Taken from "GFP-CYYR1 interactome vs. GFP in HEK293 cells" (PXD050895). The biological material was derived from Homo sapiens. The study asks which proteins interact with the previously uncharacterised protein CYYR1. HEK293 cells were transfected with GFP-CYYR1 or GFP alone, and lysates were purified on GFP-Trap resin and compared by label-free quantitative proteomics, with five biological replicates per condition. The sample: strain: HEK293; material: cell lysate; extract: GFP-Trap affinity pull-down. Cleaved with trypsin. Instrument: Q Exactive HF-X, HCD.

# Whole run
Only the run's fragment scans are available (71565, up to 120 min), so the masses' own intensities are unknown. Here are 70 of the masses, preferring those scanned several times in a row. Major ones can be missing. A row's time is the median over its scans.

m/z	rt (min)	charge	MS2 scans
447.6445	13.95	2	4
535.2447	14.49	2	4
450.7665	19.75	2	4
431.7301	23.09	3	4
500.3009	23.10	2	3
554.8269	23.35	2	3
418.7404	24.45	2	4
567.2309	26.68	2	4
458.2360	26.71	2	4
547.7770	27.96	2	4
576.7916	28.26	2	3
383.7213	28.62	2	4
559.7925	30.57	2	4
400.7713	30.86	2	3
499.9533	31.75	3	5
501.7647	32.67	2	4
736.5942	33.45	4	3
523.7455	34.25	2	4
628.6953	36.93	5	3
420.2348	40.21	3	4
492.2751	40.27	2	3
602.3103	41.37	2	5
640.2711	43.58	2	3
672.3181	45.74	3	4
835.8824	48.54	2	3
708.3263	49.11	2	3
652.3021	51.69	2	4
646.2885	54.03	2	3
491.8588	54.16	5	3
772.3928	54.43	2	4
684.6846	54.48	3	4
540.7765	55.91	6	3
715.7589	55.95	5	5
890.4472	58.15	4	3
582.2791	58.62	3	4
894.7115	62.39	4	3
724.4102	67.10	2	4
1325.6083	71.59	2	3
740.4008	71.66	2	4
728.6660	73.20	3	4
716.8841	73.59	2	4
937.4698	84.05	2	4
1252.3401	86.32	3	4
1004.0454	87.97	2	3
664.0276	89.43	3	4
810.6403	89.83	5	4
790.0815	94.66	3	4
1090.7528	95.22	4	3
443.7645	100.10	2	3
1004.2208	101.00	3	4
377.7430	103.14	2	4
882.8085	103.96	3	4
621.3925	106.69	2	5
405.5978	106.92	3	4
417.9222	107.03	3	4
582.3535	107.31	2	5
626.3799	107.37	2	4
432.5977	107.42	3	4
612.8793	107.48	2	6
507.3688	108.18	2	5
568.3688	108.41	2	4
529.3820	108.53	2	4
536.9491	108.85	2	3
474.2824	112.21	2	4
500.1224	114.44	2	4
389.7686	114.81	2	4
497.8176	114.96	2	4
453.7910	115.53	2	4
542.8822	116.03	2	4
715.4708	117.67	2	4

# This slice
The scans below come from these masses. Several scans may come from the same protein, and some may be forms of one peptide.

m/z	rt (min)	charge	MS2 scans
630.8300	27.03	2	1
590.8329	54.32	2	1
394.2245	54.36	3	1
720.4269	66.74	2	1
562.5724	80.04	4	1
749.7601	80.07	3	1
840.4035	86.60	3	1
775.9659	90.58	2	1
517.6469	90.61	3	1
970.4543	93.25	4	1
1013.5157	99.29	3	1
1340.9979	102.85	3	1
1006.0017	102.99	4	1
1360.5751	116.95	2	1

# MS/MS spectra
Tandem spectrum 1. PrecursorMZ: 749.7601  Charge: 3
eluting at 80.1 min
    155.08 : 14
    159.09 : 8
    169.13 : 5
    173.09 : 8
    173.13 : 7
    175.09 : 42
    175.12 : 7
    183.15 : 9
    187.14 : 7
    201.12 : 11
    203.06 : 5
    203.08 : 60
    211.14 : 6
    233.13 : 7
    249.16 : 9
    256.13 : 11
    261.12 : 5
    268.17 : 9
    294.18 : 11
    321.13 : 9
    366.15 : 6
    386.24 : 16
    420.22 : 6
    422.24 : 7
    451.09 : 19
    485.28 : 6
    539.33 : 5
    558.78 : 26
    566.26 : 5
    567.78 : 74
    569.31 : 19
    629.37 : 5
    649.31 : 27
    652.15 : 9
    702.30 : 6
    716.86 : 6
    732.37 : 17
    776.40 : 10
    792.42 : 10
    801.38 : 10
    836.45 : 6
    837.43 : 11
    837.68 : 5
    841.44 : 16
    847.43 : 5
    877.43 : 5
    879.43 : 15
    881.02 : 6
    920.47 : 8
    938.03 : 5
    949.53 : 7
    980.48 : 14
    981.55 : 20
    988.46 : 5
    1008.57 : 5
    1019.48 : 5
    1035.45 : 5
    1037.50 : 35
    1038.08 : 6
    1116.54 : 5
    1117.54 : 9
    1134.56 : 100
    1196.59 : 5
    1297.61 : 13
Interpreted peaks:
- 386.24: y4
- 836.45: y8
- 949.53: y9 +L
- 881.02: y17^2
- 938.03: y18^2 +N
- 981.55: y19^2 +S
- 1038.08: y20^2 +I
- 173.09: b2 +AT
- 201.12: y2-NH3
- 155.08: b2-H2O
- 268.17: b3-H2O
Match: ATISNDGATILKLLDVVHPAAK, 90%
Probable co-eluting peptide: AMYPGTFYFQFK, 2+, precursor 750.35. Ions: b2 203.08, y2 294.18, b3 366.15, y3 422.24, y4 569.31, y5 732.37, y7 980.48, y8 1037.50, y9 1134.56, y10 1297.61

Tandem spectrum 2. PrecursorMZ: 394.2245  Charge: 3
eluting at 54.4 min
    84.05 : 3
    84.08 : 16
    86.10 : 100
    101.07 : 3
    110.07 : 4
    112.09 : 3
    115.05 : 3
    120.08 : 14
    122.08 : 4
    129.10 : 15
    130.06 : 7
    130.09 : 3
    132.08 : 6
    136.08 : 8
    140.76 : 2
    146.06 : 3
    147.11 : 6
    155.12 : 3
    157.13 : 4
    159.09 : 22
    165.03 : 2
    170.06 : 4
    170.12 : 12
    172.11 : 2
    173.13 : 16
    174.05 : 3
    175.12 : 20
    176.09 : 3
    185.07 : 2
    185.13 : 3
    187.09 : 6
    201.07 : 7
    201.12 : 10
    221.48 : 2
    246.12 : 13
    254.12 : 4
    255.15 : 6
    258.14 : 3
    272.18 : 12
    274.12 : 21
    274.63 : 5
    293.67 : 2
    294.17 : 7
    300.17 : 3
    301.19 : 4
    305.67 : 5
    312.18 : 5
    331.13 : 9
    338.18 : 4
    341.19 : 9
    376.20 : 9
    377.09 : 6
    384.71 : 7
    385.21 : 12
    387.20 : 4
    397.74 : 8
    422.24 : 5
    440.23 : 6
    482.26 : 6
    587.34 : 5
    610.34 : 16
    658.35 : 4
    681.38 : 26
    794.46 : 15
Interpreted peaks:
- 175.12: y1 +R
- 312.18: y2 +H
- 440.23: y3 +Q
- 610.34: y5 +GL
- 305.67: y5^2
- 681.38: y6 +A
- 341.19: y6^2
- 794.46: y7 +L
- 397.74: y7^2
- 201.12: b2 +LS
- 387.20: b3 +W
- 294.17: y2-H2O
- 482.26: y8-NH3^2
- 173.13: a2
- 157.13: int(LA-CO)
- 185.13: int(LA)
- 246.12: int(SW-CO)
- 272.18: int(WL-CO)
- 274.12: int(SW)
- 300.17: int(WL)
- 84.05: Q-NH3 immonium
- 86.10: L/I immonium
- 101.07: Q immonium
- 110.07: H immonium
- 112.09: R-NH3 immonium
- 159.09: W immonium
Match: LSWLAGLQHR, 99%

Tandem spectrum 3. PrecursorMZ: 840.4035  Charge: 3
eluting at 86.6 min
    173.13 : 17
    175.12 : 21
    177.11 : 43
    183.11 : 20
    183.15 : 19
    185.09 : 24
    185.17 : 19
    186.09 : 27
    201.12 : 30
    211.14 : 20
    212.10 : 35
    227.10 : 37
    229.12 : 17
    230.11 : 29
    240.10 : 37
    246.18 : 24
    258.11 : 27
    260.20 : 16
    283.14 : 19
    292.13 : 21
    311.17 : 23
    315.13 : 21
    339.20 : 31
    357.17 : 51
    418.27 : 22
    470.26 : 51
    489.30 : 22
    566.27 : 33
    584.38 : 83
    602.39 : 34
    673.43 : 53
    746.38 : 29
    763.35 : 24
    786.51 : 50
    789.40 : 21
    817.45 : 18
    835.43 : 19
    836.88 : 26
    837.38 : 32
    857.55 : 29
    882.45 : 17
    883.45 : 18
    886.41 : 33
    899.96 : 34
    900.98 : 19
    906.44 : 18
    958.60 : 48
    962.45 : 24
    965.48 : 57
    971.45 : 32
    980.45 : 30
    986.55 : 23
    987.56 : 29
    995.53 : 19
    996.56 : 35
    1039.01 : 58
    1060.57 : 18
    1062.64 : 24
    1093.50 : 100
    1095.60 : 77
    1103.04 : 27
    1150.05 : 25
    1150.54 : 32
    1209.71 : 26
Interpreted peaks:
- 175.12: y1 +R
- 817.45: y7
- 835.43: y14^2
- 899.96: y15^2 +E
- 965.48: y16^2 +M
- 1039.01: y17^2 +F
- 1103.04: y18^2 +Q
- 186.09: b3 +GGA
- 315.13: b4 +E
Match: GGAEQFMEETERSLHDAIMIVR, 90%

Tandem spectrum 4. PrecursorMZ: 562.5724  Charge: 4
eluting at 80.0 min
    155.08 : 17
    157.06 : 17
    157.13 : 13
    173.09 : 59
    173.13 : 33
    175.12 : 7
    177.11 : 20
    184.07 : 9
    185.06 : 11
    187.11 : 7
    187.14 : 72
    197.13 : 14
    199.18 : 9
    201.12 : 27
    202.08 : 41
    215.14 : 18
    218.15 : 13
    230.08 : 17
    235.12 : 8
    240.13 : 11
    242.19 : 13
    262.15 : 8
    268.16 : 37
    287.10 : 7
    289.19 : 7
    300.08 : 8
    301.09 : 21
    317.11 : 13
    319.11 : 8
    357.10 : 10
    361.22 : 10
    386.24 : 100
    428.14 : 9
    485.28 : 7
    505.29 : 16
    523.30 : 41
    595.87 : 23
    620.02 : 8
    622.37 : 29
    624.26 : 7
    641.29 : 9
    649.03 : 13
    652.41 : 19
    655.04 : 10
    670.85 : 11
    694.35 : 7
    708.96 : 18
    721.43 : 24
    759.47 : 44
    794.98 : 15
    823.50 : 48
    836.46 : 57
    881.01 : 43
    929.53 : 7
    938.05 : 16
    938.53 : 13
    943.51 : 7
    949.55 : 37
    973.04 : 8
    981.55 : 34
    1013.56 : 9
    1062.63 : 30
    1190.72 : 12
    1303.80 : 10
Same neutral mass as scan 1, in a different charge state and at about the same time. The peaks in common include scan 1's b2, y4, y8, y9, y17^2 and y19^2.
Interpreted peaks:
- 218.15: y2 +AK
- 289.19: y3 +A
- 386.24: y4 +P
- 523.30: y5 +H
- 262.15: y5^2
- 622.37: y6 +V
- 721.43: y7 +V
- 361.22: y7^2
- 836.46: y8 +D
- 949.55: y9 +L
- 1062.63: y10 +L
- 1190.72: y11 +K
- 595.87: y11^2
- 1303.80: y12 +L
- 652.41: y12^2
- 708.96: y13^2 +I
- 759.47: y14^2 +T
- 823.50: y16^2 +GA
- 881.01: y17^2 +D
- 981.55: y19^2 +SN
- 173.09: b2 +AT
- 201.12: y2-NH3
- 929.53: y18-NH3^2
- 973.04: y19-NH3^2
- 155.08: b2-H2O
- 268.16: b3-H2O
- 641.29: b7-H2O
- 184.07: int(SN-H2O)
- 187.14: int(TI-CO)
- 197.13: int(TI-H2O)
- 202.08: int(SN)
- 215.14: int(TI)
- 230.08: int(ND)
- 235.12: int(HP)
- 240.13: int(PAA)
- 242.19: int(LK)
- 287.10: int(NDG)
- 317.11: int(SND)
Match: ATISNDGATILKLLDVVHPAAK, 99%

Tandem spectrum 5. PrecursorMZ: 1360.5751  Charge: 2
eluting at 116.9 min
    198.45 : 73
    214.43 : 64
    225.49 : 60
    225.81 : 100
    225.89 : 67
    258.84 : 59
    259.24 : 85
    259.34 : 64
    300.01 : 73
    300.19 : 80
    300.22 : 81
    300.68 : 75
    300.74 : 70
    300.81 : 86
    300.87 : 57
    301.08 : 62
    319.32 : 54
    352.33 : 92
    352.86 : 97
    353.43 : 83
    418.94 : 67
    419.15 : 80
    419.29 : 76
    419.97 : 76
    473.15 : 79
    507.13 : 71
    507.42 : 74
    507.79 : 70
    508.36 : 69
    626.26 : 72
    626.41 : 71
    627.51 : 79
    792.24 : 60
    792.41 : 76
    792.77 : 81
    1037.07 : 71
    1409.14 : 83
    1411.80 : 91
Interpreted peaks: -
Match: none found

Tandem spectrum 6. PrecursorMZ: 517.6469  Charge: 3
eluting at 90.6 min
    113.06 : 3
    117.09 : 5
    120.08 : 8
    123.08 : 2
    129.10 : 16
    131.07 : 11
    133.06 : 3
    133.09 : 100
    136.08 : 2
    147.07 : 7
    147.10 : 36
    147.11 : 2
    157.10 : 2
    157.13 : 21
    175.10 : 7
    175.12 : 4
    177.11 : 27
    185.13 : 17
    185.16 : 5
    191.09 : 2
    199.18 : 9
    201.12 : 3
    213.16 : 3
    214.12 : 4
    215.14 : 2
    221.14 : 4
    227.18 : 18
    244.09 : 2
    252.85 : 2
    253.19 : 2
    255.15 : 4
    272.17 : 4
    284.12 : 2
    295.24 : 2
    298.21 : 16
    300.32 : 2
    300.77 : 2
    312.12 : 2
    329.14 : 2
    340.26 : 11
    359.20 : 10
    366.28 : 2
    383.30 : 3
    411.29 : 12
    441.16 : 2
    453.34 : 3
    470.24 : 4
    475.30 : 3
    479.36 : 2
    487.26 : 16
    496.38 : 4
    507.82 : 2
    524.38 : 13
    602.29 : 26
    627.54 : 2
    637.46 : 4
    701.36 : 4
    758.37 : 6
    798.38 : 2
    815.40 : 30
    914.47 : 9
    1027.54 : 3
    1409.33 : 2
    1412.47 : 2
Interpreted peaks:
- 175.12: y1 +R
- 272.17: y2 +P
- 359.20: y3 +S
- 487.26: y4 +Q
- 602.29: y5 +D
- 701.36: y6 +V
- 758.37: y7 +G
- 815.40: y8 +G
- 914.47: y9 +V
- 1027.54: y10 +L
- 185.13: b2 +AL
- 298.21: b3 +L
- 411.29: b4 +L
- 524.38: b5 +L
- 637.46: b6 +L
- 255.15: y2-NH3
- 470.24: y4-NH3
- 798.38: y8-NH3
- 157.13: a2
- 383.30: a4
- 496.38: a5
- 214.12: int(VGG)
- 329.14: int(GGVD)
- 340.26: int(LLL)
- 453.34: int(LLLL)
Match: ALLLLLVGGVDQSPR, 99%

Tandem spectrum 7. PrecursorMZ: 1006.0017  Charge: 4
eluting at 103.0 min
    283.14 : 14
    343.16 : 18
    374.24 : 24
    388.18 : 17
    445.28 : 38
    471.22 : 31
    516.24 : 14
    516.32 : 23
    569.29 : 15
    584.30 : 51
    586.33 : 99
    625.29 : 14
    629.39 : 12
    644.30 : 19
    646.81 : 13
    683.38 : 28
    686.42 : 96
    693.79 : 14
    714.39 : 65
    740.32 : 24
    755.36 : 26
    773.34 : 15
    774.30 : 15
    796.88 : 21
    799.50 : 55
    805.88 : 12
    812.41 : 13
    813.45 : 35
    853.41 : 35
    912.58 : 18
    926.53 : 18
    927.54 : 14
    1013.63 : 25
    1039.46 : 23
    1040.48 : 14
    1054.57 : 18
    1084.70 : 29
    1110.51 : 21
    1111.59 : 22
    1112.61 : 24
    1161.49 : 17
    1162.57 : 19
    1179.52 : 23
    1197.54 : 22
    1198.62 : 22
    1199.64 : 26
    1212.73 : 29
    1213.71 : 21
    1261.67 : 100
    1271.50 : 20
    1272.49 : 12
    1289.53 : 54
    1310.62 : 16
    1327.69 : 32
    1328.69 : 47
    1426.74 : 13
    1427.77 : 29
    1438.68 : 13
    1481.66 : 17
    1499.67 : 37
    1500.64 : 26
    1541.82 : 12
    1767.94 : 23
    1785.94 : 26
Interpreted peaks:
- 374.24: y3 +LNK
- 445.28: y4 +A
- 516.32: y5 +A
- 629.39: y6 +L
- 686.42: y7 +G
- 799.50: y8 +L
- 912.58: y9 +L
- 1013.63: y10 +T
- 1212.73: y12 +QA
- 1261.67: y25^2
- 388.18: b4
- 516.24: b5 +Q
- 644.30: b6 +Q
- 773.34: b7 +E
- 1289.53: b12
- 1499.67: b14 +PL
- 1271.50: b12-H2O
- 1272.49: b12-NH3
- 1481.66: b14-H2O
- 471.22: int(NQDL)
- 625.29: int(PPTSNQ)
Match: ASQTQQEDSGEQPLPPTSNQDLGEASLQATLLGLAALNK, 90%

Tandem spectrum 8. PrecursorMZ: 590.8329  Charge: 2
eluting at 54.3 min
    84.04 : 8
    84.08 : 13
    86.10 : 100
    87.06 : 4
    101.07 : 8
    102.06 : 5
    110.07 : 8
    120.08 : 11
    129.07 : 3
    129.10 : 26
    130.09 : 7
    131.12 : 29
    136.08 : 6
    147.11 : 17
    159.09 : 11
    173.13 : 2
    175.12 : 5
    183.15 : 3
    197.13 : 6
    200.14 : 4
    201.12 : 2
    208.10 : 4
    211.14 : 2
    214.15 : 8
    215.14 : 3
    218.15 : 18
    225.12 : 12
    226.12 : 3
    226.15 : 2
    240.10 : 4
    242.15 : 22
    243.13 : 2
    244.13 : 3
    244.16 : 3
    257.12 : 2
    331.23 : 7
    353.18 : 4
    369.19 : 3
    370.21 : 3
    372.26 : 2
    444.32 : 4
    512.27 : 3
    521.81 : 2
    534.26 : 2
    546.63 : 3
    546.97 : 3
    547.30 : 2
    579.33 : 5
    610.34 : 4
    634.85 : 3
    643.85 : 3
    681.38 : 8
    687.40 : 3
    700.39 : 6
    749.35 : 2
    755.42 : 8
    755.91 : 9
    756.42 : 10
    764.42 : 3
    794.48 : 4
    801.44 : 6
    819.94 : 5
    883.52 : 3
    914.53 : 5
The same neutral mass as scan 2, in a different charge state and at about the same time. Recurring here: that scan's b2, y1, y5, y6 and y7.
Interpreted peaks:
- 175.12: y1 +R
- 610.34: y5
- 681.38: y6 +A
- 794.48: y7 +L
- 201.12: b2 +LS
- 369.19: b3-H2O
- 173.13: a2
- 84.04: Q-NH3 immonium
- 86.10: L/I immonium
- 101.07: Q immonium
- 110.07: H immonium
- 159.09: W immonium
Match: LSWLAGLQHR, 99%
Probable co-eluting peptide: LQQLEDKLNNELLAK, 3+, precursor 590.33. Ions: y1 147.11, y2 218.15, b2 242.15, y3 331.23, b3 370.21, y4 444.32, y6 687.40, y7 801.44, y8 914.53

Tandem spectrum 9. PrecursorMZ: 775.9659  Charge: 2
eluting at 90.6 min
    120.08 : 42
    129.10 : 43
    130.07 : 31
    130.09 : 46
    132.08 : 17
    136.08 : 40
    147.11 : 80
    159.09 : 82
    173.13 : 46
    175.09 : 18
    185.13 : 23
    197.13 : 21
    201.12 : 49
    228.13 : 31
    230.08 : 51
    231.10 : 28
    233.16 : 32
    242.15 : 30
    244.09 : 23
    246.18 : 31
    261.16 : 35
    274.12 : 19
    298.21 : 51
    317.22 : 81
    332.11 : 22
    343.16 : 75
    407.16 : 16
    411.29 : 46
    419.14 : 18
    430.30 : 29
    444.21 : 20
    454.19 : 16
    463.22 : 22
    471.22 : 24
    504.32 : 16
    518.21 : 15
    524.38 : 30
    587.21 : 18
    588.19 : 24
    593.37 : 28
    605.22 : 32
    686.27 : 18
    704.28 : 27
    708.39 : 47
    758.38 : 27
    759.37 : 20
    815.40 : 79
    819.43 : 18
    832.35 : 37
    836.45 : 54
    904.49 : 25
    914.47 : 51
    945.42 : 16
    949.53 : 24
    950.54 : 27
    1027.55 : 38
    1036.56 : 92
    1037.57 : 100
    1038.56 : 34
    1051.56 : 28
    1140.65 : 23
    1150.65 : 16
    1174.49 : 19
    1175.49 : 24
Same neutral mass as scan 6, at another charge and at about the same time. Shared peaks include that scan's b2, b3, b4, b5, y7, y8, y9 and y10.
Interpreted peaks:
- 758.38: y7
- 815.40: y8 +G
- 914.47: y9 +V
- 1027.55: y10 +L
- 1140.65: y11 +L
- 185.13: b2 +AL
- 298.21: b3 +L
- 411.29: b4 +L
- 524.38: b5 +L
Match: ALLLLLVGGVDQSPR, 99%

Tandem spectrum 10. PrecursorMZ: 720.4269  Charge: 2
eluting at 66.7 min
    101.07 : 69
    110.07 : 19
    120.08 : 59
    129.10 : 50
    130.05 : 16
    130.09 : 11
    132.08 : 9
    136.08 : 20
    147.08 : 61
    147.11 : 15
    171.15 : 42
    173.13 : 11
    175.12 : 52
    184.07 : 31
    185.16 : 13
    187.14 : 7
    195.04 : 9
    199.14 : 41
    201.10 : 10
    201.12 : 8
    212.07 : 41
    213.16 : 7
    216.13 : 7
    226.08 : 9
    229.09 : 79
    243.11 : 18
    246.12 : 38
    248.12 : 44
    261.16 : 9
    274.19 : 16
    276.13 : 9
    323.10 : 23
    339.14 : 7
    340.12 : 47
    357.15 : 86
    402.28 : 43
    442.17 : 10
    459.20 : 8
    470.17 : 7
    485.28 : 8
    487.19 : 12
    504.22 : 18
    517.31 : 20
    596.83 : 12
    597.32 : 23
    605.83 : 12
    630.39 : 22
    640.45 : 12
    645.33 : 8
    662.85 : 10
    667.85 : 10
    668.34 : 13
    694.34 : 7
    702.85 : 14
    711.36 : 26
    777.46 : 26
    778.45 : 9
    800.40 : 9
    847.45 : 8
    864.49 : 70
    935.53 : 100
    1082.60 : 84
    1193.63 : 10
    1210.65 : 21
Interpreted peaks:
- 147.08: y1 +Q
- 248.12: y2 +T
- 800.40: y8
- 199.14: b2 +VV
- 640.45: b6
- 130.05: y1-NH3
- 171.15: a2
- 101.07: Q immonium
Match: VVLSKLPIGDVATQ, 50% / something else, 50%

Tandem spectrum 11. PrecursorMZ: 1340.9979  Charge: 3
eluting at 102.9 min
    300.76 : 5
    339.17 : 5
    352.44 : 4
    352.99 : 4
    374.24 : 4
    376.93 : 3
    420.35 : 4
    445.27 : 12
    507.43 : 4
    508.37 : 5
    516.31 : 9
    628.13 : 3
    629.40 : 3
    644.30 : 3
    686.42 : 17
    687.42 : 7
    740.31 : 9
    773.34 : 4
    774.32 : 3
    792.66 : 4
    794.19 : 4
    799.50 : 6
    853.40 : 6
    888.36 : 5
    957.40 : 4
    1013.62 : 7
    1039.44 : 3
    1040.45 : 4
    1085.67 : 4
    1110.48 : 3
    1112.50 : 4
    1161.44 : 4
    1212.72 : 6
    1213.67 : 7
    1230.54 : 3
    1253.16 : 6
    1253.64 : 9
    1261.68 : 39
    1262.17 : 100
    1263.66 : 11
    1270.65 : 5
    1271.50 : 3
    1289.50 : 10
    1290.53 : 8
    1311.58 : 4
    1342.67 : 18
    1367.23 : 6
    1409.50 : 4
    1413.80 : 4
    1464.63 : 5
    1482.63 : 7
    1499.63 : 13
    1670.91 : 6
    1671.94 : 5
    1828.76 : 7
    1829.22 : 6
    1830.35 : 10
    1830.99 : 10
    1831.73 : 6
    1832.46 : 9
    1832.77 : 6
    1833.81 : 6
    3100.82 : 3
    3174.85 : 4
The same neutral mass as scan 7, in a different charge state and at about the same time. The peaks in common include that scan's y4, y5, y6, y7, y8, y10, y12 and y25^2.
Interpreted peaks:
- 374.24: y3 +LNK
- 445.27: y4 +A
- 516.31: y5 +A
- 629.40: y6 +L
- 686.42: y7 +G
- 799.50: y8 +L
- 1013.62: y10 +TL
- 1212.72: y12 +QA
- 1261.68: y25^2
- 644.30: b6
- 773.34: b7 +E
- 888.36: b8 +D
- 1161.44: b11 +SGE
- 1289.50: b12 +Q
- 1499.63: b14 +PL
- 1253.16: y25-NH3^2
- 957.40: b9-H2O
- 1271.50: b12-H2O
- 1482.63: b14-NH3
- 1262.17: y25^2 iso1
Match: ASQTQQEDSGEQPLPPTSNQDLGEASLQATLLGLAALNK, 90%

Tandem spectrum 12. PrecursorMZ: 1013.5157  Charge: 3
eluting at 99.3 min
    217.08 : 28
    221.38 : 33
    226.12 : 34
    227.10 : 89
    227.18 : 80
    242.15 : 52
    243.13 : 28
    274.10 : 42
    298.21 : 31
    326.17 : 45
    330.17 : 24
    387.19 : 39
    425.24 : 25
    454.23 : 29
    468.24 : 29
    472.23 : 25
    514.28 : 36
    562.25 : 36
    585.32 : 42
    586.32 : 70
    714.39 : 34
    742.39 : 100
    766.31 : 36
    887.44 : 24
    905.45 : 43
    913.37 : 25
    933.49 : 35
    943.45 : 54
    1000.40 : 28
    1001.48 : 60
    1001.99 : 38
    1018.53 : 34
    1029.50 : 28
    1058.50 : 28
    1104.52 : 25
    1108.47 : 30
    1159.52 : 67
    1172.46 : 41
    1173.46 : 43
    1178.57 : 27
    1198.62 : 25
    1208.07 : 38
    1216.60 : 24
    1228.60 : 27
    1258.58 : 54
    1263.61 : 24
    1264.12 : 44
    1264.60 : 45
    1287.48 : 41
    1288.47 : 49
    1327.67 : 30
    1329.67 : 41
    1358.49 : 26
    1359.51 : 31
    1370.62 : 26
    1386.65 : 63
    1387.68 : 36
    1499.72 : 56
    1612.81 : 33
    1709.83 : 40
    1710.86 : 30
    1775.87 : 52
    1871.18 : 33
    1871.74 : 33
Interpreted peaks:
- 943.45: y8
- 1159.52: y10 +TD
- 1258.58: y11 +V
- 1386.65: y12 +Q
- 1499.72: y13 +I
- 1612.81: y14 +I
- 1775.87: y15 +Y
- 472.23: b5
- 585.32: b6 +L
Match: VVGSELVDTYTVYIIQVTDGSHEWTVK, 90%

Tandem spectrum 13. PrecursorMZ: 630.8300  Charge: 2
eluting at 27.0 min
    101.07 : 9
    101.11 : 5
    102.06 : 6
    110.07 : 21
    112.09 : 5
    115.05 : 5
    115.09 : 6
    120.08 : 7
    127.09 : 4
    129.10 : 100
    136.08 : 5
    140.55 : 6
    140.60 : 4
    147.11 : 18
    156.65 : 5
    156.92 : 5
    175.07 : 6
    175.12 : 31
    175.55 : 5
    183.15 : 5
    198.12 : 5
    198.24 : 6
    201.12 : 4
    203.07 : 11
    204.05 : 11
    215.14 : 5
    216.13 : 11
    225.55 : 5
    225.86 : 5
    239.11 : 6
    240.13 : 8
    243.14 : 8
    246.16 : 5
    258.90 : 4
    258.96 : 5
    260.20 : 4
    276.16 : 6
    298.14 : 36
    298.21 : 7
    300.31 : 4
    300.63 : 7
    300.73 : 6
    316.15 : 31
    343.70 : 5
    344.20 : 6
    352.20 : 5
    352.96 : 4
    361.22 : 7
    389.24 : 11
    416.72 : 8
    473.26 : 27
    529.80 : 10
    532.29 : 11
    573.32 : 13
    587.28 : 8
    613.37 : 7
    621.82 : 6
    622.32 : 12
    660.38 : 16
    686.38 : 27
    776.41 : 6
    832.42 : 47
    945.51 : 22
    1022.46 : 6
Interpreted peaks:
- 175.12: y1 +R
- 246.16: y2 +A
- 532.29: y5 +GQT
- 660.38: y6 +K
- 832.42: y8 +GD
- 416.72: y8^2
- 945.51: y9 +L
- 473.26: y9^2
- 529.80: y10^2 +L
- 573.32: y11^2 +S
- 203.07: b2 +DS
- 316.15: b3 +L
- 298.14: b3-H2O
- 175.07: a2
- 621.82: precursor-H2O^2
- 622.32: precursor-NH3^2
- 201.12: int(SL)
- 101.07: Q immonium
- 101.11: K immonium
- 112.09: R-NH3 immonium
Match: DSLLGDKGQTAR, 99%

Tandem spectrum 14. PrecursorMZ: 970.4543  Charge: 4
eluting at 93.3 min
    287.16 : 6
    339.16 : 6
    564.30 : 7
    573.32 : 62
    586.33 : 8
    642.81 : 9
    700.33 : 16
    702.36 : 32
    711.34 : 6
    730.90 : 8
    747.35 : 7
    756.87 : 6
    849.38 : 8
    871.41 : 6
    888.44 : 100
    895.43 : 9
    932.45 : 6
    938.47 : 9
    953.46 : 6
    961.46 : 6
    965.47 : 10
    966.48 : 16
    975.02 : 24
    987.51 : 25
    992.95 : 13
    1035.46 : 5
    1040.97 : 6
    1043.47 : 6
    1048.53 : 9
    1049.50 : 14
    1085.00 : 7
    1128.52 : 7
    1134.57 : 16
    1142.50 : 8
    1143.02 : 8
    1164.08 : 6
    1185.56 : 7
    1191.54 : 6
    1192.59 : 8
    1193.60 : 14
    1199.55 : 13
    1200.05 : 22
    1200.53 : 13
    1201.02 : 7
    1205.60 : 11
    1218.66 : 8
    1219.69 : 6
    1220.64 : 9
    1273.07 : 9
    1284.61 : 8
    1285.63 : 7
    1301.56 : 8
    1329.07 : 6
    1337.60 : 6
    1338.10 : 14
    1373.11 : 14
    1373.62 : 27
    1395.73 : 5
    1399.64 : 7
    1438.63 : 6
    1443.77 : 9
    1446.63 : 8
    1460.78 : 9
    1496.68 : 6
Interpreted peaks:
- 573.32: y5
- 287.16: y5^2
- 702.36: y6 +E
- 888.44: y7 +W
- 987.51: y8 +V
- 1134.57: y9 +F
- 1205.60: y10 +A
- 564.30: b5
- 965.47: b9
- 1128.52: b10 +Y
- 1185.56: b11 +G
- 1284.61: b12 +V
- 642.81: b12^2
- 1399.64: b13 +D
- 700.33: b13^2
- 756.87: b14^2 +I
- 992.95: b18^2
- 1049.50: b19^2 +I
- 1085.00: b20^2 +A
- 1199.55: b22^2 +DN
- 1273.07: b23^2 +F
- 1337.60: b24^2 +E
- 1373.11: b25^2 +A
- 1446.63: b26^2 +F
- 871.41: y7-NH3
- 1040.97: b19-NH3^2
- 1329.07: b24-NH3^2
- 1200.05: b22^2 iso1
- 1338.10: b24^2 iso1
- 1373.62: b25^2 iso1
Match: ARHAQGGTWYGVDINNEDIADNFEAFVWEPAMVR, 99%

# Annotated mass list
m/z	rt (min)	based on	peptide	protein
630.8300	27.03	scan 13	DSLLGDKGQTAR	MCM7
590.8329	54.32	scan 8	LSWLAGLQHR	GHDC
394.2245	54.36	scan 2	LSWLAGLQHR	GHDC
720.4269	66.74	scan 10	VVLSKLPIGDVATQ (only a guess)	CCT7, if the peptide is right
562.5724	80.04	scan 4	ATISNDGATILKLLDVVHPAAK	CCT7
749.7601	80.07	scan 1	ATISNDGATILKLLDVVHPAAK	CCT7
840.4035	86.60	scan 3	GGAEQFMEETERSLHDAIMIVR	CCT7
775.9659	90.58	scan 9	ALLLLLVGGVDQSPR	MCM7
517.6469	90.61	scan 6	ALLLLLVGGVDQSPR	MCM7
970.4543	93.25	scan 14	ARHAQGGTWYGVDINNEDIADNFEAFVWEPAMVR	CCT7
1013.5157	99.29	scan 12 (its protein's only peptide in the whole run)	VVGSELVDTYTVYIIQVTDGSHEWTVK	NISCH (rests on one peptide)
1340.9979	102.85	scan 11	ASQTQQEDSGEQPLPPTSNQDLGEASLQATLLGLAALNK	GHDC
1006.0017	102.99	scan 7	ASQTQQEDSGEQPLPPTSNQDLGEASLQATLLGLAALNK	GHDC
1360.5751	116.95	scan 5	unknown	-

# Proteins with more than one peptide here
- Scans 1, 3, 4 and 14: 3 peptides of T-complex protein 1 subunit eta (CCT7, Q99832). These scans cover residues 56-77, 376-397 and 466-499 of its 543 residues. Scan 10 may belong here too.
- Scans 2, 7, 8 and 11: 2 peptides of GH3 domain-containing protein (GHDC, Q8N2G8). These scans cover residues 29-38 and 102-140 of its 530 residues.
- Scans 6, 9 and 13: 2 peptides of DNA replication licensing factor MCM7 (MCM7, P33993). These scans cover residues 353-367 and 642-653 of its 719 residues.